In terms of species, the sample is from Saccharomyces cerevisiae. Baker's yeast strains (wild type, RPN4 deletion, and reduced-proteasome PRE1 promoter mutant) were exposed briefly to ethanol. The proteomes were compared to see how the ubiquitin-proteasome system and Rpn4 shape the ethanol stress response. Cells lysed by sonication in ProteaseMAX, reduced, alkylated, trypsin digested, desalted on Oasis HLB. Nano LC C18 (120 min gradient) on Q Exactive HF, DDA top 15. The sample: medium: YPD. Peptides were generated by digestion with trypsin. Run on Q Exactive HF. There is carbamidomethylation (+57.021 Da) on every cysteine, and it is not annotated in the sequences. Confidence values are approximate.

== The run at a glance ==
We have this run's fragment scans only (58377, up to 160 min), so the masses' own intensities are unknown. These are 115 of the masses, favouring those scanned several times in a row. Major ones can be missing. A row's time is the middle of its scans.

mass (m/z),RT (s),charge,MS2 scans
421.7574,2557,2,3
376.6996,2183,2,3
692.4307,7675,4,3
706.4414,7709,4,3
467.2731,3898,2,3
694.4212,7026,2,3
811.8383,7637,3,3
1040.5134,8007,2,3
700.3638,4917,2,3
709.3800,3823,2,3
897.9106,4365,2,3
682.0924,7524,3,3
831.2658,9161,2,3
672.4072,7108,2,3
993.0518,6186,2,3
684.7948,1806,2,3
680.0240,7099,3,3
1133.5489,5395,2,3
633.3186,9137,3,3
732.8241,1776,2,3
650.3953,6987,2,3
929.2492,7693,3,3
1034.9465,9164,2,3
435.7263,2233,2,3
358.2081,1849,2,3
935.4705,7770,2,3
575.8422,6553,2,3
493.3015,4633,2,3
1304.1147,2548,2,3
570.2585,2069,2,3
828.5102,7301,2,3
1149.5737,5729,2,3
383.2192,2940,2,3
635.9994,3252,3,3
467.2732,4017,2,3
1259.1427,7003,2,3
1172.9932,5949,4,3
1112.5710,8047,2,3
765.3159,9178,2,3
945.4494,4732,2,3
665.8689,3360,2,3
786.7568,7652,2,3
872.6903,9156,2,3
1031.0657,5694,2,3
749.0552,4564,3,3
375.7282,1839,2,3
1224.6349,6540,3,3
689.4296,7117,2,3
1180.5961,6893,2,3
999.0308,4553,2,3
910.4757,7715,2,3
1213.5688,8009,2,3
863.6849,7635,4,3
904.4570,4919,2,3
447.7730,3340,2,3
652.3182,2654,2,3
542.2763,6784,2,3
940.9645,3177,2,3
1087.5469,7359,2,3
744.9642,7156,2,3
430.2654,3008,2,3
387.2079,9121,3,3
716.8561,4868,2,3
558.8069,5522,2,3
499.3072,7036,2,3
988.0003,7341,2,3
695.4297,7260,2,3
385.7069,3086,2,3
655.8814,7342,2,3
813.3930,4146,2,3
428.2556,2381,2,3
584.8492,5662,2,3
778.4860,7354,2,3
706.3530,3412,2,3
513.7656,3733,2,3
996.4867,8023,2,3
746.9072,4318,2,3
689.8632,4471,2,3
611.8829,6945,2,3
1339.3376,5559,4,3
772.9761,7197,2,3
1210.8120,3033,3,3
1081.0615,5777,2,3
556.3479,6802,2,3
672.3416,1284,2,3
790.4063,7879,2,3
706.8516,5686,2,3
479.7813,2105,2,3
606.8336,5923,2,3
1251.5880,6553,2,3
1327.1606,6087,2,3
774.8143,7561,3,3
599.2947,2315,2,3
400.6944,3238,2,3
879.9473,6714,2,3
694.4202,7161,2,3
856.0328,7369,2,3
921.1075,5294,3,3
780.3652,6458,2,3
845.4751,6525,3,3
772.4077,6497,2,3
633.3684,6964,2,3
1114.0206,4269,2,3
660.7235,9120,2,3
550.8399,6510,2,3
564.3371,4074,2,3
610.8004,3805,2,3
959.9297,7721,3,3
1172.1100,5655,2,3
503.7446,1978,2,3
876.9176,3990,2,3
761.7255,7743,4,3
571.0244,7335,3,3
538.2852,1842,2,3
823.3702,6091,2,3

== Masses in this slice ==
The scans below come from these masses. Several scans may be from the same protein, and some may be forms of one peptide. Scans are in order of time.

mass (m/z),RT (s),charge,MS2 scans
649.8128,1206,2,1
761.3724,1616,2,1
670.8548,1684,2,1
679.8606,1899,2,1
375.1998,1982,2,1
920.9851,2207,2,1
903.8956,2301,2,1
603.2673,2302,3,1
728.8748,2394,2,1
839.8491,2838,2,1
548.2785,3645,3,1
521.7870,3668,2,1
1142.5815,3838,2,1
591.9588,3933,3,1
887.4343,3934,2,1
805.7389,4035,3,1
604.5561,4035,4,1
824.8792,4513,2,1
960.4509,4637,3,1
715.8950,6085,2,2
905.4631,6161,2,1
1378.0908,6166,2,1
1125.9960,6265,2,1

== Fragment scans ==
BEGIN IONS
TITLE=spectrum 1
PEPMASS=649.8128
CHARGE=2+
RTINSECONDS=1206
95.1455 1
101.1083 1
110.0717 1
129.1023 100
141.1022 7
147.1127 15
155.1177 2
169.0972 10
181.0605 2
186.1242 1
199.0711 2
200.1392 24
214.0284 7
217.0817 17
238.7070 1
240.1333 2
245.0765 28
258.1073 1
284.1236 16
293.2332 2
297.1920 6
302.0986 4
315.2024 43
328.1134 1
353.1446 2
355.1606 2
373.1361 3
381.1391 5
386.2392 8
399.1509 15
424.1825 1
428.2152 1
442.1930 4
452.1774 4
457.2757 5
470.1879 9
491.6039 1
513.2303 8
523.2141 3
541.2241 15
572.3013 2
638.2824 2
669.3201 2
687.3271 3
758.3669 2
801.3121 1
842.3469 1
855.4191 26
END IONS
Assigned peaks: {"101.1083": "immonium K", "129.1023": "y1-18", "147.1127": "y1", "200.1392": "y2-18", "217.0817": "a2", "240.1333": "internal AAP", "245.0765": "b2", "258.1073": "internal DAA", "284.1236": "internal PAD", "297.1920": "y3-18", "302.0986": "internal ADD", "315.2024": "y3", "355.1606": "b7-18^2", "373.1361": "internal ADDA", "386.2392": "y4", "399.1509": "internal PADD", "428.2152": "y9^2", "457.2757": "y5", "470.1879": "internal PADDA", "541.2241": "internal PADDAA", "572.3013": "y6", "669.3201": "y7-18", "687.3271": "y7", "758.3669": "y8", "842.3469": "b8", "855.4191": "y9"}
Candidate: DEAKPADDAAPAK
Confidence: 99%
From: Elongation factor 1-gamma 2 (TEF4, P36008)

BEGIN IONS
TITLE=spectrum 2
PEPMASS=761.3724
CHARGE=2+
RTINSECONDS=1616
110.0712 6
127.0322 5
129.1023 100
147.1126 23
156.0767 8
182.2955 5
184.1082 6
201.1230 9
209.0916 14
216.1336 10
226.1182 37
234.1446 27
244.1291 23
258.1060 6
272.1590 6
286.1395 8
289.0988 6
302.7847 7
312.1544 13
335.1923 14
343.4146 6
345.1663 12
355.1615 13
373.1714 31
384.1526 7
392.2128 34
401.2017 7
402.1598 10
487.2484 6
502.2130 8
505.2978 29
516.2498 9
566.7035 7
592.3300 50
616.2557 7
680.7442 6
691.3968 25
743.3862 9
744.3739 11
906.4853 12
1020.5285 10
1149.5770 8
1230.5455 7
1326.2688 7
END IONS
Assigned peaks: {"129.1023": "y1-18", "147.1126": "y1", "201.1230": "internal SL", "216.1336": "a2", "226.1182": "b2-18", "234.1446": "y2", "244.1291": "b2", "272.1590": "internal LGT", "335.1923": "y3", "355.1615": "b3-18", "373.1714": "b3", "392.2128": "y4", "502.2130": "b4", "505.2978": "y5", "592.3300": "y6", "616.2557": "b5", "691.3968": "y7", "906.4853": "y9", "1020.5285": "y10", "1149.5770": "y11"}
Candidate: DKEENSQVSLGTSK
Confidence: 99%
From: DNA topoisomerase 1 (TOP1, P04786)

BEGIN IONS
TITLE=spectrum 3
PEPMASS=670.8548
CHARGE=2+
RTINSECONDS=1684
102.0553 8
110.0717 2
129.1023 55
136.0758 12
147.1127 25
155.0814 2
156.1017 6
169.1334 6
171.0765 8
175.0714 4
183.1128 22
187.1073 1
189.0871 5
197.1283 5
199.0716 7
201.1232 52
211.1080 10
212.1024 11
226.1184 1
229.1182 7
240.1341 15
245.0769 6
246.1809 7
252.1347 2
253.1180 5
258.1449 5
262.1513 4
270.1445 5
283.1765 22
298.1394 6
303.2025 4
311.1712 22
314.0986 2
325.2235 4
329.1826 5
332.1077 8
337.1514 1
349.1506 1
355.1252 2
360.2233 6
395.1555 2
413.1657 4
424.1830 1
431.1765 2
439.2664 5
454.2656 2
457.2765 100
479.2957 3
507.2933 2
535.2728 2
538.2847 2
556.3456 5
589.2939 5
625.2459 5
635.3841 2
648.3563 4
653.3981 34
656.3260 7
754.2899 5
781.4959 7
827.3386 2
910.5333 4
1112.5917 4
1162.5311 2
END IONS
Assigned peaks: {"102.0553": "a1", "129.1023": "y1-18", "147.1127": "y1", "155.0814": "internal PG", "169.1334": "internal PV-28", "187.1073": "internal VS", "197.1283": "internal PV", "201.1232": "a2", "211.1080": "b2-18", "212.1024": "internal PGG", "229.1182": "b2", "240.1341": "internal EK-18", "245.0769": "internal DE", "246.1809": "y2", "258.1449": "internal EK", "298.1394": "b3-18", "303.2025": "y3", "311.1712": "internal VPGG", "314.0986": "internal SDE-18", "325.2235": "internal KPV", "332.1077": "internal SDE", "360.2233": "y4", "413.1657": "b4-18", "431.1765": "b4", "454.2656": "internal EKPV", "457.2765": "y5", "507.2933": "internal PVPGGV", "556.3456": "y6", "589.2939": "b12-17^2", "653.3981": "y7", "781.4959": "y8", "910.5333": "y9", "1112.5917": "y11"}
Candidate: EVSDEKPVPGGVK
Confidence: 99%
From: UBP3-associated protein BRE5 (BRE5, P53741)

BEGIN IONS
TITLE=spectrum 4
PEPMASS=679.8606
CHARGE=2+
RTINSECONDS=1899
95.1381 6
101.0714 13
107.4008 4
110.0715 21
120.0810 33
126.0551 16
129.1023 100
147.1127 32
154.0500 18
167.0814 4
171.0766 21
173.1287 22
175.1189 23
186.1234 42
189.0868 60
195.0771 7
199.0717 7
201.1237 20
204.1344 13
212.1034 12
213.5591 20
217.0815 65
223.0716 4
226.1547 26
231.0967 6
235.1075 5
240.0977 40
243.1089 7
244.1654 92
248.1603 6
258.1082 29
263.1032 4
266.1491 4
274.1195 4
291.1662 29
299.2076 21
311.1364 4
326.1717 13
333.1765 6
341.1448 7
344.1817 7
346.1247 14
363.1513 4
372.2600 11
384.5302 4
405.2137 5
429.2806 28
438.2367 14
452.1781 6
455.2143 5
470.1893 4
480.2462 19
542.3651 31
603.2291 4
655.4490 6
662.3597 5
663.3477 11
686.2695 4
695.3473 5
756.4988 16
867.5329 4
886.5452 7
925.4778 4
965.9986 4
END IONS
Assigned peaks: {"101.0714": "immonium Q", "129.1023": "y1-18", "147.1127": "y1", "189.0868": "a2", "199.0717": "b2-18", "217.0815": "b2", "226.1547": "y2-18", "244.1654": "y2", "299.2076": "internal LGK", "326.1717": "internal ETI-18", "344.1817": "internal ETI", "346.1247": "b3", "372.2600": "y3", "429.2806": "y4", "542.3651": "y5", "603.2291": "b5", "655.4490": "y6", "756.4988": "y7", "867.5329": "y8-18"}
Candidate: SEEQETILGKPK
Confidence: 99%
From: Nucleoporin NUP116/NSP116 (NUP116, Q02630)

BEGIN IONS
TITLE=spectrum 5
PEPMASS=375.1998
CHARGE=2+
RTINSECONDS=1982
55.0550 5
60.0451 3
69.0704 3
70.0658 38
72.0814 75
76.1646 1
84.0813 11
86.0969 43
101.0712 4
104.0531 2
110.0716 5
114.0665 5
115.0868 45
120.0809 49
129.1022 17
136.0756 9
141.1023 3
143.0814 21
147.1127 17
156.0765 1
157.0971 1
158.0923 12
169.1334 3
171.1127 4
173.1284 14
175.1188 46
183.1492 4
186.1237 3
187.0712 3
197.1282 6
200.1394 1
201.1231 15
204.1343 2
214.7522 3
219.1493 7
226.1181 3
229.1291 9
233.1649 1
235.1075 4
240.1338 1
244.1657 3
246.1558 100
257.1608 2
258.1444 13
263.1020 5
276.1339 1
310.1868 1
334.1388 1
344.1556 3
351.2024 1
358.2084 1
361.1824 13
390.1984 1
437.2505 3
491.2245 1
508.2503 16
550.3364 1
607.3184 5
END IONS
Assigned peaks: {"72.0814": "immonium V", "115.0868": "a2", "120.0809": "immonium F", "143.0814": "b2", "158.0923": "y1-17", "171.1127": "internal AV", "175.1188": "y1", "187.0712": "internal DA", "229.1291": "y2-17", "235.1075": "internal FD-28", "246.1558": "y2", "263.1020": "internal FD", "334.1388": "internal FDA", "344.1556": "y3-17", "361.1824": "y3", "491.2245": "y4-17", "508.2503": "y4", "607.3184": "y5"}
Candidate: AAVFDAR
Confidence: 98%
From: Elongation factor 1-gamma 2 (TEF4, P36008)

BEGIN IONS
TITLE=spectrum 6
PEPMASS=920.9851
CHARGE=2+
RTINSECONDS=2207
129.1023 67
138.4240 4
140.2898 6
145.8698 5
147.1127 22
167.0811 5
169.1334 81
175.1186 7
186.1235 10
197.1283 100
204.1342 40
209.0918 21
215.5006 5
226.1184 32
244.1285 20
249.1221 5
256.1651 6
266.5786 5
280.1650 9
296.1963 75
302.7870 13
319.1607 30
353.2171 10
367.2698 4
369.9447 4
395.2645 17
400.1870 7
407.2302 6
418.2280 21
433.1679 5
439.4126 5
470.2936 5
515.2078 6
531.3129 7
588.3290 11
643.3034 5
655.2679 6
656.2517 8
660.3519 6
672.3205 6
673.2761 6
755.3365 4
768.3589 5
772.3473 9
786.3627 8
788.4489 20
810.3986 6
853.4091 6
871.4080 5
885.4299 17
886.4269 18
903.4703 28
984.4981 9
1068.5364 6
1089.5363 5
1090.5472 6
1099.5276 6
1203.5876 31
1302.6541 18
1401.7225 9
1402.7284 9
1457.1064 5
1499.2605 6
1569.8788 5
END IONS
Assigned peaks: {"129.1023": "y1-18", "147.1127": "y1", "186.1235": "y2-18", "204.1342": "y2", "226.1184": "b2-18", "244.1285": "b2", "296.1963": "internal PVV", "319.1607": "y3", "395.2645": "internal PVVV", "418.2280": "y4", "470.2936": "internal KEIV", "531.3129": "y5", "660.3519": "y6", "788.4489": "y7", "903.4703": "y8", "1089.5363": "y10", "1090.5472": "y10 isotope", "1203.5876": "y11", "1302.6541": "y12", "1401.7225": "y13", "1402.7284": "y13 isotope"}
Candidate: DKPVVVNGEDKEIVDGK
Confidence: 99%
From: Elongation factor 1-gamma 2 (TEF4, P36008)

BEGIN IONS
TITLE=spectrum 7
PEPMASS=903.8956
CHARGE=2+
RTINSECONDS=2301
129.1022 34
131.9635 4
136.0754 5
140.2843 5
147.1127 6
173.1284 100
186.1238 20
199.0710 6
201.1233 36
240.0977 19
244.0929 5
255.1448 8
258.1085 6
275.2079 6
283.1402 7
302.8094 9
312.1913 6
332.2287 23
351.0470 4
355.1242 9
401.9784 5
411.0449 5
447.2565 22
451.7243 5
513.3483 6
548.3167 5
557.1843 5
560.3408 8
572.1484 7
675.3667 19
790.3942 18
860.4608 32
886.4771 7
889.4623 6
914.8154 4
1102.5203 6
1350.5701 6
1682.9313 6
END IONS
Assigned peaks: {"129.1022": "y1-18", "147.1127": "y1", "173.1284": "a2", "186.1238": "internal GK", "201.1233": "b2", "240.0977": "internal EQ-18", "244.0929": "internal QD", "258.1085": "internal EQ", "275.2079": "y2", "332.2287": "y3", "447.2565": "y4", "560.3408": "y5", "675.3667": "y6", "790.3942": "y7", "889.4623": "y8"}
Candidate: SIEQDDDDVDDIDGKK
Confidence: 99%
From: Protein CMS1 (CMS1, Q07897)

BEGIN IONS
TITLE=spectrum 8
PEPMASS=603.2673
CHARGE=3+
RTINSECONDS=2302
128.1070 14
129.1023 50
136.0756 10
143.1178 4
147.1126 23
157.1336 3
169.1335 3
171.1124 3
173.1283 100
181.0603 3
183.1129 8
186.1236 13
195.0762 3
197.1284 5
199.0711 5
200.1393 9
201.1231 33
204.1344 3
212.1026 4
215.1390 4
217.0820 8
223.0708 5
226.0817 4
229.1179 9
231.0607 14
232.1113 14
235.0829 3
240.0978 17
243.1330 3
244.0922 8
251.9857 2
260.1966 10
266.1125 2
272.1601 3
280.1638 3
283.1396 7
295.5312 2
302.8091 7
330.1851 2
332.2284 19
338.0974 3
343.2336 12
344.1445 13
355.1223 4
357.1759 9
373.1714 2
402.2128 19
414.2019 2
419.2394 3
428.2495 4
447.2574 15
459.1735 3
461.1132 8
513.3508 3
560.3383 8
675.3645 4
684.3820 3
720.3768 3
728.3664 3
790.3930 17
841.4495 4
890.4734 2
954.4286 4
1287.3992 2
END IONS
Assigned peaks: {"129.1023": "y1-18", "147.1126": "y1", "173.1283": "a2", "183.1129": "b2-18", "201.1231": "b2", "272.1601": "y5-17^2", "332.2284": "y3", "344.1445": "internal DDI", "447.2574": "y4", "459.1735": "internal DDID", "461.1132": "internal DDDD", "560.3383": "y5", "675.3645": "y6", "790.3930": "y7"}
Candidate: SIEQDDDDVDDIDGKK at M+1
Confidence: 90%
From: Protein CMS1 (CMS1, Q07897)

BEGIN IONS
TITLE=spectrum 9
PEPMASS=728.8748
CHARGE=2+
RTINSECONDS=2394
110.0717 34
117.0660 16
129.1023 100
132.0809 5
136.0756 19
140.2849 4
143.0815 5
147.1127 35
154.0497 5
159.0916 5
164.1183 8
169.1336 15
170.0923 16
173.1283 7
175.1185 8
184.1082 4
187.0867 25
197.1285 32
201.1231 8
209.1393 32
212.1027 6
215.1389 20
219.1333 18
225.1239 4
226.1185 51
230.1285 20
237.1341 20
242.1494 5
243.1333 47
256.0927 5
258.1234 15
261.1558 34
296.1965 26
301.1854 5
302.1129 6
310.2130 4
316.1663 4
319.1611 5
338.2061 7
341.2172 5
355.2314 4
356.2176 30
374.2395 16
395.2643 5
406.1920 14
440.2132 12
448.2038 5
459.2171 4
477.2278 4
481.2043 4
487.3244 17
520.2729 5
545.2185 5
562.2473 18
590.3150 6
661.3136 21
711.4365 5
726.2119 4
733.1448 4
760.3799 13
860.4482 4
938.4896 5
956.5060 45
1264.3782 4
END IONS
Assigned peaks: {"129.1023": "y1-18", "147.1127": "y1", "159.0916": "immonium W", "230.1285": "a2", "258.1234": "b2", "448.2038": "y4", "545.2185": "y5-17", "562.2473": "y5", "661.3136": "y6", "760.3799": "y7", "938.4896": "y9-18", "956.5060": "y9"}
Candidate: AWDKPVVVNGEDK
Confidence: 99%
From: Elongation factor 1-gamma 2 (TEF4, P36008)

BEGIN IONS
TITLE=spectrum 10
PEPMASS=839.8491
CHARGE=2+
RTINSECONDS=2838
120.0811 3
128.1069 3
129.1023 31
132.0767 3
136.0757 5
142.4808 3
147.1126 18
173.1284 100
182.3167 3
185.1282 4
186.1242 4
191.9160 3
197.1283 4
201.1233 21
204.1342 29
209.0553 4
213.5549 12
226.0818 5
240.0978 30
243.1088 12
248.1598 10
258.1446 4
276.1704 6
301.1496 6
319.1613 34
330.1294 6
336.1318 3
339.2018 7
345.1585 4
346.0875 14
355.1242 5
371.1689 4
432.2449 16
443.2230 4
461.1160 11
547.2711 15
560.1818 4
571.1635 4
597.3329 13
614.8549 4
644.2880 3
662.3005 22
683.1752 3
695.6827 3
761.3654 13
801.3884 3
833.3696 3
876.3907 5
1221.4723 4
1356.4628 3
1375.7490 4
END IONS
Against scan 7, the neutral mass is about 128.09 Da lighter. The peaks in common include that scan's b2 and y1. Shifted by that mass: scan 7's y3 to 204.1342 (y2 here), y4 to 319.1613 (y3 here), y5 to 432.2449 (y4 here), y6 to 547.2711 (y5 here), y7 to 662.3005 (y6 here).
Assigned peaks: {"129.1023": "y1-18", "147.1126": "y1", "173.1284": "a2", "186.1242": "y2-18", "201.1233": "b2", "204.1342": "y2", "301.1496": "y3-18", "319.1613": "y3", "330.1294": "internal DDV", "346.0875": "internal DDD", "432.2449": "y4", "461.1160": "internal DDDD", "547.2711": "y5", "644.2880": "y6-18", "662.3005": "y6", "761.3654": "y7", "876.3907": "y8", "1221.4723": "y11"}
Candidate: SIEQDDDDVDDIDGK
Confidence: 99%
From: Protein CMS1 (CMS1, Q07897)

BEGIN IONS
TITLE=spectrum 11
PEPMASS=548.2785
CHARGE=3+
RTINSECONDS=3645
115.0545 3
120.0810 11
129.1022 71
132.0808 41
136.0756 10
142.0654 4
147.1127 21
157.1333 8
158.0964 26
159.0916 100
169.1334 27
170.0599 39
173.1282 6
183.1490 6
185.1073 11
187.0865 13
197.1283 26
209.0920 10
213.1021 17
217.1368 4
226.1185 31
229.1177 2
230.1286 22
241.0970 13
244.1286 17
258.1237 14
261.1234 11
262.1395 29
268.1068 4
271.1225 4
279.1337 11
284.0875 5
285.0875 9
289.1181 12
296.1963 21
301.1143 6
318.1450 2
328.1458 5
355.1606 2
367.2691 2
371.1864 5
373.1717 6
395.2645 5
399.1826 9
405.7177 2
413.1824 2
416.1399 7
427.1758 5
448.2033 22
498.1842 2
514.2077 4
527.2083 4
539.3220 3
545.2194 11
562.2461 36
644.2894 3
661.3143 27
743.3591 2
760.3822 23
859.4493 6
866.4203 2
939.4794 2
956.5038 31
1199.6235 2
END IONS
Compared with scan 9, the neutral mass is about 186.08 Da heavier. Recurring here: scan 9's y1, y4, y5, y6, y7 and y9.
Assigned peaks: {"129.1022": "y1-18", "147.1127": "y1", "159.0916": "immonium W", "169.1334": "internal PV-28", "187.0865": "y3-18^2", "197.1283": "internal PV", "230.1286": "a2", "244.1286": "y2-18", "258.1237": "b2", "262.1395": "y2", "296.1963": "internal PVV", "301.1143": "internal NGE", "373.1717": "y3-18", "395.2645": "internal PVVV", "416.1399": "internal NGED", "448.2033": "y4", "545.2194": "y5-17", "562.2461": "y5", "644.2894": "y6-17", "661.3143": "y6", "743.3591": "y7-17", "760.3822": "y7", "859.4493": "y8", "866.4203": "b7-17", "939.4794": "y9-17", "956.5038": "y9", "1199.6235": "y11"}
Candidate: WAWDKPVVVNGEDK
Confidence: 99%
From: Elongation factor 1-gamma 2 (TEF4, P36008)

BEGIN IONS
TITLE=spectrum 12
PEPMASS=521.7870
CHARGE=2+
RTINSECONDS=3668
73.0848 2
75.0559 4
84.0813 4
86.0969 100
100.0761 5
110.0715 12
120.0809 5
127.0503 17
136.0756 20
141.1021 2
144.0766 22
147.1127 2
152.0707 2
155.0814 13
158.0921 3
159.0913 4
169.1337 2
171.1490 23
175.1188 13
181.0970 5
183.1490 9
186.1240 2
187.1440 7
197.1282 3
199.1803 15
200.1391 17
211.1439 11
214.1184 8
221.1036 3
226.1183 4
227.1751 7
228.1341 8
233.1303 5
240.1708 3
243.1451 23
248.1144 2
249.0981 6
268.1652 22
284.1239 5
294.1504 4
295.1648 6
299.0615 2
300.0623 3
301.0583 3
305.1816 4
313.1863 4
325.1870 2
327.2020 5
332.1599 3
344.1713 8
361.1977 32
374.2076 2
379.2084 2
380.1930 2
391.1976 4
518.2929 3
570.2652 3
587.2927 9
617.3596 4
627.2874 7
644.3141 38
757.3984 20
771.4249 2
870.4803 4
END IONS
Assigned peaks: {"86.0969": "immonium L/I", "155.0814": "b2-18", "158.0921": "y1-17", "159.0913": "immonium W", "175.1188": "y1", "199.1803": "internal IL-28", "227.1751": "internal IL", "268.1652": "b3-18", "284.1239": "internal GPE", "294.1504": "y4^2", "344.1713": "y2-17", "361.1977": "y2", "570.2652": "y4-17", "587.2927": "y4", "627.2874": "y5-17", "644.3141": "y5", "757.3984": "y6", "870.4803": "y7"}
Candidate: ATILGPEWR
Confidence: 99%
From: Elongation factor 1-gamma 2 (TEF4, P36008)

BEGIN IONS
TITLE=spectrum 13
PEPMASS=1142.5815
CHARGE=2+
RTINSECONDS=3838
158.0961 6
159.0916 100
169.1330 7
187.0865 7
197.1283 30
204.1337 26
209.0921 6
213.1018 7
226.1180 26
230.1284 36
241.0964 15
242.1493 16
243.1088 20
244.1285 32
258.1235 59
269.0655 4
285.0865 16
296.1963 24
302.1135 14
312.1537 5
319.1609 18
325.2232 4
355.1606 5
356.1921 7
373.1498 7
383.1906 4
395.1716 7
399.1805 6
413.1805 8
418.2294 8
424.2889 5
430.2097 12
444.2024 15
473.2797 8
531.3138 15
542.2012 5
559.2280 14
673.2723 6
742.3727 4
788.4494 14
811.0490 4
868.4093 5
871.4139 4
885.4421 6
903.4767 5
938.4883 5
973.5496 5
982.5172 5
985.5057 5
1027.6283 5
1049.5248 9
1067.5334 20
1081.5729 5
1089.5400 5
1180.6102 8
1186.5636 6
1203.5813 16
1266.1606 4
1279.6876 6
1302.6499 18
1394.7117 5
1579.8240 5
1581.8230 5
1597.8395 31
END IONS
Against scan 6, the neutral mass is about 443.19 Da heavier. Shared peaks include scan 6's y3, y4, y5, y7, y8, y10, y11 and y12.
Assigned peaks: {"159.0916": "immonium W", "169.1330": "internal PV-28", "197.1283": "internal PV", "204.1337": "y2", "230.1284": "a2", "244.1285": "internal DK", "258.1235": "b2", "296.1963": "internal PVV", "302.1135": "internal WD", "319.1609": "y3", "325.2232": "internal KPV", "373.1498": "internal AWD", "418.2294": "y4", "424.2889": "internal KPVV", "430.2097": "internal WDK", "444.2024": "b3", "531.3138": "y5", "559.2280": "b4", "788.4494": "y7", "903.4767": "y8", "982.5172": "b8", "1081.5729": "b9", "1089.5400": "y10", "1186.5636": "y11-17", "1203.5813": "y11", "1302.6499": "y12", "1579.8240": "y15-18", "1597.8395": "y15"}
Candidate: WAWDKPVVVNGEDKEIVDGK
Confidence: 99%
From: Elongation factor 1-gamma 2 (TEF4, P36008)

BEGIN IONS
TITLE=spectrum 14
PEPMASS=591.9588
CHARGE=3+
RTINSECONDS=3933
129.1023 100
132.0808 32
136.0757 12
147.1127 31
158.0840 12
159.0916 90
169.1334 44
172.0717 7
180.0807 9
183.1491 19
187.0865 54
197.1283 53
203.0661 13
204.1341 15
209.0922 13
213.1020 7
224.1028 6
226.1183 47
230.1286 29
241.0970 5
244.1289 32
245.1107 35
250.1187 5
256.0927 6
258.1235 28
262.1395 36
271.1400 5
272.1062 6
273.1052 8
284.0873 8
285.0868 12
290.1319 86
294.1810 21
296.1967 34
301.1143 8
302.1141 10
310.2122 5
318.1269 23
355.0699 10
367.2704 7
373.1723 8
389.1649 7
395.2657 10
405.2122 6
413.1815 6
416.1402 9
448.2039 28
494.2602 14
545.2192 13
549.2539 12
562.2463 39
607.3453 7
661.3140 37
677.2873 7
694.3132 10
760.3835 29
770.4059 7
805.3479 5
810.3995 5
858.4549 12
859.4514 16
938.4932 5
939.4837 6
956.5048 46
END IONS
Compared with scan 11, the neutral mass is about 131.04 Da heavier. Shared peaks include scan 11's y1, y2, y4, y5, y6, y7, y8 and y9. Moved by the same mass: that scan's b2 to 389.1649 (b3 here).
Assigned peaks: {"129.1023": "y1-18", "147.1127": "y1", "159.0916": "immonium W", "169.1334": "internal PV-28", "172.0717": "internal NG", "187.0865": "y3-18^2", "197.1283": "internal PV", "230.1286": "internal WA-28", "244.1289": "y2-18", "245.1107": "y2-17", "258.1235": "internal WA", "262.1395": "y2", "271.1400": "internal VNG", "290.1319": "a2", "296.1967": "internal PVV", "301.1143": "internal NGE", "302.1141": "internal WD", "318.1269": "b2", "373.1723": "y3-18", "389.1649": "b3", "395.2657": "internal PVVV", "416.1402": "internal NGED", "448.2039": "y4", "545.2192": "y5-17", "562.2463": "y5", "661.3140": "y6", "760.3835": "y7", "859.4514": "y8", "938.4932": "y9-18", "939.4837": "y9-17", "956.5048": "y9"}
Candidate: MWAWDKPVVVNGEDK
Confidence: 99%
From: Elongation factor 1-gamma 2 (TEF4, P36008)

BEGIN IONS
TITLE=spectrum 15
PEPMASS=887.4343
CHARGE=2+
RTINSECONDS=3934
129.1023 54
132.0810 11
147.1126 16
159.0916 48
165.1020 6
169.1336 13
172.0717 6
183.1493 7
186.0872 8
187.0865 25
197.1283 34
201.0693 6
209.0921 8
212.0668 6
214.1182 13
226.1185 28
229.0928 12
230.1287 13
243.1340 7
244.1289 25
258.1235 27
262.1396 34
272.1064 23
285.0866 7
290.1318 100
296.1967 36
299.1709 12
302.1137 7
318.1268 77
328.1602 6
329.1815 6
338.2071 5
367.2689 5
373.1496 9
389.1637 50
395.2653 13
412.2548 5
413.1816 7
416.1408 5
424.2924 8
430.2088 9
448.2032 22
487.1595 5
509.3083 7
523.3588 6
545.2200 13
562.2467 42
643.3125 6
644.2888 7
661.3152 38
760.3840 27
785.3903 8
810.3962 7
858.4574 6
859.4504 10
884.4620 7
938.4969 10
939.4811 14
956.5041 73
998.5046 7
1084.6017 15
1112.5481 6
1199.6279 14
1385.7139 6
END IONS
The same neutral mass as scan 14, in a different charge state and at about the same time. The peaks in common include that scan's y1, y2, y4, y5, y6, y7, y8 and y9.
Assigned peaks: {"129.1023": "y1-18", "147.1126": "y1", "159.0916": "immonium W", "169.1336": "internal PV-28", "172.0717": "internal NG", "197.1283": "internal PV", "214.1182": "internal VN", "230.1287": "internal WA-28", "244.1289": "y2-18", "258.1235": "internal WA", "262.1396": "y2", "290.1318": "a2", "296.1967": "internal PVV", "302.1137": "internal WD", "318.1268": "b2", "373.1496": "internal AWD", "389.1637": "b3", "395.2653": "internal PVVV", "412.2548": "internal VVVN", "416.1408": "internal NGED", "424.2924": "internal KPVV", "430.2088": "internal WDK", "448.2032": "y4", "509.3083": "internal PVVVN", "545.2200": "y5-17", "562.2467": "y5", "644.2888": "y6-17", "661.3152": "y6", "760.3840": "y7", "859.4504": "y8", "938.4969": "y9-18", "939.4811": "y9-17", "956.5041": "y9", "1084.6017": "y10", "1199.6279": "y11", "1385.7139": "y12"}
Candidate: MWAWDKPVVVNGEDK
Confidence: 99%
From: Elongation factor 1-gamma 2 (TEF4, P36008)

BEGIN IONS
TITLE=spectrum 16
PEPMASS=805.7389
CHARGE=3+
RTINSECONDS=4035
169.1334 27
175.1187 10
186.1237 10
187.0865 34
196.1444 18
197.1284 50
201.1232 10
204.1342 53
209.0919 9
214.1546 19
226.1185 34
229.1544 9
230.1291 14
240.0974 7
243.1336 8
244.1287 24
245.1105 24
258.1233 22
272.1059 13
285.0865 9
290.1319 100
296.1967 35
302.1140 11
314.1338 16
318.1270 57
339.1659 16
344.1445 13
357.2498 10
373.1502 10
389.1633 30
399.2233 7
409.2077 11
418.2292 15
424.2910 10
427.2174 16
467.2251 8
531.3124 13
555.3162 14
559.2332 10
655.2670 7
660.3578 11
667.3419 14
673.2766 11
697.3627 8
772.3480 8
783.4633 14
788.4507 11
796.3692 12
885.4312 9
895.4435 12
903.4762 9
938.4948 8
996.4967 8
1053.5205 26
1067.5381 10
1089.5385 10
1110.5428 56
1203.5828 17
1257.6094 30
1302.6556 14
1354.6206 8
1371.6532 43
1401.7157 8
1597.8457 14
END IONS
Compared with scan 13, this peptide measures about 131.05 Da heavier. Shared peaks include scan 13's y4, y5, y7, y8, y10, y11, y12 and y15. Moved by the same mass: that scan's b2 to 389.1633 (b3 here).
Assigned peaks: {"186.1237": "y2-18", "204.1342": "y2", "290.1319": "a2", "296.1967": "internal PVV", "318.1270": "b2", "373.1502": "internal AWD", "389.1633": "b3", "418.2292": "y4", "424.2910": "internal KPVV", "531.3124": "y5", "559.2332": "internal WAWD", "660.3578": "y6", "788.4507": "y7", "903.4762": "y8", "1089.5385": "y10", "1203.5828": "y11", "1302.6556": "y12", "1401.7157": "y13", "1597.8457": "y15"}
Candidate: MWAWDKPVVVNGEDKEIVDGK
Confidence: 99%
From: Elongation factor 1-gamma 2 (TEF4, P36008)

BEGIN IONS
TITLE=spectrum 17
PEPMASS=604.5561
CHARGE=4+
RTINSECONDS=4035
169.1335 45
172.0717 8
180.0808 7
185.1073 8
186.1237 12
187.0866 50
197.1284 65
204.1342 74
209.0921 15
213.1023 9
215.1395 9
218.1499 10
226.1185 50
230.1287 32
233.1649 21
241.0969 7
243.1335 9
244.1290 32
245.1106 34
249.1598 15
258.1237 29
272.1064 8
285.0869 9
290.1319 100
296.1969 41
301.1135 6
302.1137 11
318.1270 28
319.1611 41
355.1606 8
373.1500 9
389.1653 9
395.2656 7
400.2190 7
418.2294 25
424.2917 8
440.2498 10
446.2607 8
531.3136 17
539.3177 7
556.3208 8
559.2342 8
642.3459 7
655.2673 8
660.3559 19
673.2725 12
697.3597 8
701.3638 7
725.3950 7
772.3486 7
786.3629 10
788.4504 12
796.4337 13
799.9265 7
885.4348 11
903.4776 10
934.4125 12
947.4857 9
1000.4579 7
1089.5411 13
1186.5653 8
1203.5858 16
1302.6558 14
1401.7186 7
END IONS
The same neutral mass as scan 16, in a different charge state and at about the same time. Shared peaks include scan 16's y5, y6, y7, y8, y10, y11, y12 and y13.
Assigned peaks: {"186.1237": "y2-18", "204.1342": "y2", "290.1319": "a2", "296.1969": "internal PVV", "301.1135": "internal NGE", "318.1270": "b2", "319.1611": "y3", "373.1500": "internal AWD", "389.1653": "b3", "395.2656": "internal PVVV", "400.2190": "y4-18", "418.2294": "y4", "424.2917": "internal KPVV", "440.2498": "internal DKPV", "531.3136": "y5", "642.3459": "y6-18", "660.3559": "y6", "701.3638": "y13^2", "788.4504": "y7", "903.4776": "y8", "1089.5411": "y10", "1186.5653": "y11-17", "1203.5858": "y11", "1302.6558": "y12", "1401.7186": "y13"}
Candidate: MWAWDKPVVVNGEDKEIVDGK
Confidence: 99%
From: Elongation factor 1-gamma 2 (TEF4, P36008)

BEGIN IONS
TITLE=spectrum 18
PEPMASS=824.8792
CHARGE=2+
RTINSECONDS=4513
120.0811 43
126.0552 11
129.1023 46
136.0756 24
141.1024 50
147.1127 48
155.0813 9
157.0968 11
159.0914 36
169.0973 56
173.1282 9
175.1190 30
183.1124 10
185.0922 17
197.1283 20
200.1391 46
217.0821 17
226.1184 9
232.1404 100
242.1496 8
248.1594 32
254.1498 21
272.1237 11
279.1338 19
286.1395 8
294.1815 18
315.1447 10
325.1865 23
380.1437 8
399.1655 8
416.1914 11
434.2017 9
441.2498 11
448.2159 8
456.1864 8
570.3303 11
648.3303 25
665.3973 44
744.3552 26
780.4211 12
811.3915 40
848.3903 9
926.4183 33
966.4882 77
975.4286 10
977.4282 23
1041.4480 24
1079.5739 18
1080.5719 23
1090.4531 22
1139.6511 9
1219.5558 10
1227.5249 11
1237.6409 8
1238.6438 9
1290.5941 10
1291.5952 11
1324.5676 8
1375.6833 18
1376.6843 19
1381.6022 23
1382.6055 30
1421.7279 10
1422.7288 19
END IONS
Assigned peaks: {"136.0756": "immonium Y", "141.1024": "a2", "159.0914": "immonium W", "169.0973": "b2", "175.1190": "y1", "232.1404": "y2", "254.1498": "internal PVG", "325.1865": "b4", "399.1655": "internal PWD", "448.2159": "y4", "456.1864": "internal GPWD", "648.3303": "y6", "811.3915": "y7", "926.4183": "y8", "1041.4480": "y9", "1227.5249": "y10", "1324.5676": "y11", "1381.6022": "y12", "1382.6055": "y12 isotope"}
Candidate: APVGPWDDYSITDGR
Confidence: 99%
From: Glutathione-independent glyoxalase HSP31 (HSP31, Q04432)

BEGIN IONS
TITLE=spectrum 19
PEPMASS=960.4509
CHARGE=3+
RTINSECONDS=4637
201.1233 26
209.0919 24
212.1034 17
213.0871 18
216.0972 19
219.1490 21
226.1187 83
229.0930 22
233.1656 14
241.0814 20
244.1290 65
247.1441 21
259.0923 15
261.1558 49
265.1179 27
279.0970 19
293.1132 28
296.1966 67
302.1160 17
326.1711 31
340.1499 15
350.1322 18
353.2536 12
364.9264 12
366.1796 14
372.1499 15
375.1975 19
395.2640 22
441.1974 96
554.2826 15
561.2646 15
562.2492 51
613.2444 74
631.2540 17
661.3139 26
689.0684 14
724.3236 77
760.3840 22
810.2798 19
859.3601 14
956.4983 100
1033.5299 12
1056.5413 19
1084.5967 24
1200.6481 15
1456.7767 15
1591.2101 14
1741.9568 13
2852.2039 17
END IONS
Assigned peaks: {"241.0814": "b2-18", "244.1290": "y2-18", "259.0923": "b2", "296.1966": "internal PVV", "395.2640": "internal PVVV", "562.2492": "y5", "613.2444": "b5-18", "631.2540": "b5", "661.3139": "y6", "760.3840": "y7", "956.4983": "y9", "1084.5967": "y10"}
Candidate: EEDKEFVNNMWAWDKPVVVNGEDK at M+1
Confidence: 90%
From: Elongation factor 1-gamma 2 (TEF4, P36008)

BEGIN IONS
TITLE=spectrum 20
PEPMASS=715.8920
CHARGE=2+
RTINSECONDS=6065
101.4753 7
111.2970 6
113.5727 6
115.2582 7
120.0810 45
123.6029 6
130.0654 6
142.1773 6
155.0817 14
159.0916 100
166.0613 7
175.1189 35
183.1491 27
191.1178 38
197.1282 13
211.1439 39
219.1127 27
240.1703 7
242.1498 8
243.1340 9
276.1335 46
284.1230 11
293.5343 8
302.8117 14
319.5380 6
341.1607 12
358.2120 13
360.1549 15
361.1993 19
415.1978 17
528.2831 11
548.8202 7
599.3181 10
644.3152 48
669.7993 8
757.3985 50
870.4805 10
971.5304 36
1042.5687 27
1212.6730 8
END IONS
Compared with scan 12, the neutral mass is about 388.21 Da heavier. Shared peaks include that scan's y1, y2, y5, y6 and y7.
Assigned peaks: {"120.0810": "immonium F", "155.0817": "internal GP", "159.0916": "immonium W", "175.1189": "y1", "191.1178": "a2", "219.1127": "b2", "242.1498": "internal GLA", "276.1335": "b3", "284.1230": "internal GPE", "361.1993": "y2", "644.3152": "y5", "757.3985": "y6", "870.4805": "y7", "971.5304": "y8", "1042.5687": "y9", "1212.6730": "y11"}
Candidate: AFGLATILGPEWR
Confidence: 99%
From: Elongation factor 1-gamma 2 (TEF4, P36008)

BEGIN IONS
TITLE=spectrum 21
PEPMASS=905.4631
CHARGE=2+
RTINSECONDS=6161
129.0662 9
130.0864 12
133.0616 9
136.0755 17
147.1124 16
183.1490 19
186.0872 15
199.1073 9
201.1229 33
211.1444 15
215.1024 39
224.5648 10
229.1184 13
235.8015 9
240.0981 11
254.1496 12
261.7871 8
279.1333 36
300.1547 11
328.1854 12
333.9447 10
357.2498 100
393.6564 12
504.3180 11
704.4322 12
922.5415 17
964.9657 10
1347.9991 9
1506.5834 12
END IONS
Assigned peaks: {"130.0864": "y1-17", "147.1124": "y1", "183.1490": "internal PL-28", "201.1229": "internal SL", "211.1444": "internal PL", "215.1024": "b2", "229.1184": "internal DL", "328.1854": "b3", "357.2498": "y3", "504.3180": "y4", "704.4322": "y6", "922.5415": "y8"}
Candidate: VDLEQSSEFASLFPLK
Confidence: 90%
From: Elongation factor 1-gamma 2 (TEF4, P36008)

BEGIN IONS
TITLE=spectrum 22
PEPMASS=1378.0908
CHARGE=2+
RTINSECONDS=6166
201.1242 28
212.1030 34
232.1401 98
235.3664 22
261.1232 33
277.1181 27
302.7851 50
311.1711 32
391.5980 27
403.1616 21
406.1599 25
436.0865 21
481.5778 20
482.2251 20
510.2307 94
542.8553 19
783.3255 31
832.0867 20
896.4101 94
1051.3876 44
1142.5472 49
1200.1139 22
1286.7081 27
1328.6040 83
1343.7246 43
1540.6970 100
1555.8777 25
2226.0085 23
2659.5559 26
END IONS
Assigned peaks: {"232.1401": "y2", "277.1181": "b2", "510.2307": "y4", "783.3255": "y7", "896.4101": "y8", "1142.5472": "y10", "1328.6040": "y12", "1540.6970": "y14"}
Candidate: EFLDSGSACFTPDGEFVLGTDYDGR
Confidence: 90%
From: COMPASS component SWD2 (SWD2, P36104)

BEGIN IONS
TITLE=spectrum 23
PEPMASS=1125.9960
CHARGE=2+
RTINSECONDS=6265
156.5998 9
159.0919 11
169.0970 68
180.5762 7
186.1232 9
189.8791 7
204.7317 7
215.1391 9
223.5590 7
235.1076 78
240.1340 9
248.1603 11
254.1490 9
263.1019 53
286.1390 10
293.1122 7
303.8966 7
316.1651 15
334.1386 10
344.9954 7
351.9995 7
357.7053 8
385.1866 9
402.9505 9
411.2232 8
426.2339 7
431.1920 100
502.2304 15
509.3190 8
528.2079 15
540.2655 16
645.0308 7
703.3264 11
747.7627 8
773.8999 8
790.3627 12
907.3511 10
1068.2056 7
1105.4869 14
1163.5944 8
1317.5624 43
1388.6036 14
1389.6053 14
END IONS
Assigned peaks: {"159.0919": "immonium W", "169.0970": "internal AP", "235.1076": "a2", "240.1340": "internal APA", "248.1603": "y2", "263.1019": "b2", "286.1390": "internal DVA", "293.1122": "internal YE", "316.1651": "internal FAP", "334.1386": "b3", "411.2232": "y3", "431.1920": "b4", "502.2304": "b5", "528.2079": "internal PDWE", "540.2655": "y4", "703.3264": "y5", "790.3627": "y6", "1105.4869": "y8", "1317.5624": "y10", "1388.6036": "y11", "1389.6053": "y11 isotope"}
Candidate: DFAPAFDVAPDWESYEYTK
Confidence: 99%
From: Elongation factor 1-gamma 2 (TEF4, P36008)

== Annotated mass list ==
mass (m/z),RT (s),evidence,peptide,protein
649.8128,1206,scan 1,DEAKPADDAAPAK,TEF4
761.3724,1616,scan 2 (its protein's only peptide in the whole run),DKEENSQVSLGTSK,TOP1 (rests on one peptide)
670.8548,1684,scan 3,EVSDEKPVPGGVK,BRE5
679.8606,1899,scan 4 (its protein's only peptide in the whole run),SEEQETILGKPK,NUP116 (rests on one peptide)
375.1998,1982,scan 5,AAVFDAR,TEF4
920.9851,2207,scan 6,DKPVVVNGEDKEIVDGK,TEF4
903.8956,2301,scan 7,SIEQDDDDVDDIDGKK,CMS1
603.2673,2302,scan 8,SIEQDDDDVDDIDGKK at M+1,CMS1
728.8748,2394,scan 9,AWDKPVVVNGEDK,TEF4
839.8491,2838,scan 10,SIEQDDDDVDDIDGK,CMS1
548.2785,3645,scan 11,WAWDKPVVVNGEDK,TEF4
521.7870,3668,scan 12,ATILGPEWR,TEF4
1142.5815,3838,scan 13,WAWDKPVVVNGEDKEIVDGK,TEF4
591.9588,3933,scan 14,MWAWDKPVVVNGEDK,TEF4
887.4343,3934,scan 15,MWAWDKPVVVNGEDK,TEF4
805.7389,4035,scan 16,MWAWDKPVVVNGEDKEIVDGK,TEF4
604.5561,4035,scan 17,MWAWDKPVVVNGEDKEIVDGK,TEF4
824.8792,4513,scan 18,APVGPWDDYSITDGR,HSP31
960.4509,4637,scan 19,EEDKEFVNNMWAWDKPVVVNGEDK at M+1,TEF4
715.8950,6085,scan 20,AFGLATILGPEWR,TEF4
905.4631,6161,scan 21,VDLEQSSEFASLFPLK,TEF4
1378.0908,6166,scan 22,EFLDSGSACFTPDGEFVLGTDYDGR,SWD2
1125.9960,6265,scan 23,DFAPAFDVAPDWESYEYTK,TEF4

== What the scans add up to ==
- Scans 1, 5, 6, 9, 11, 12, 13, 14, 15, 16, 17, 19, 20, 21 and 23: 13 peptides of Elongation factor 1-gamma 2 (TEF4, P36008). These scans cover residues 31-46, 137-143, 167-179, 237-249, 356-374 and 380-409 of its 412 residues.
- Scans 7, 8 and 10: 2 peptides of Protein CMS1 (CMS1, Q07897). These scans cover residues 39-54 of its 291 residues.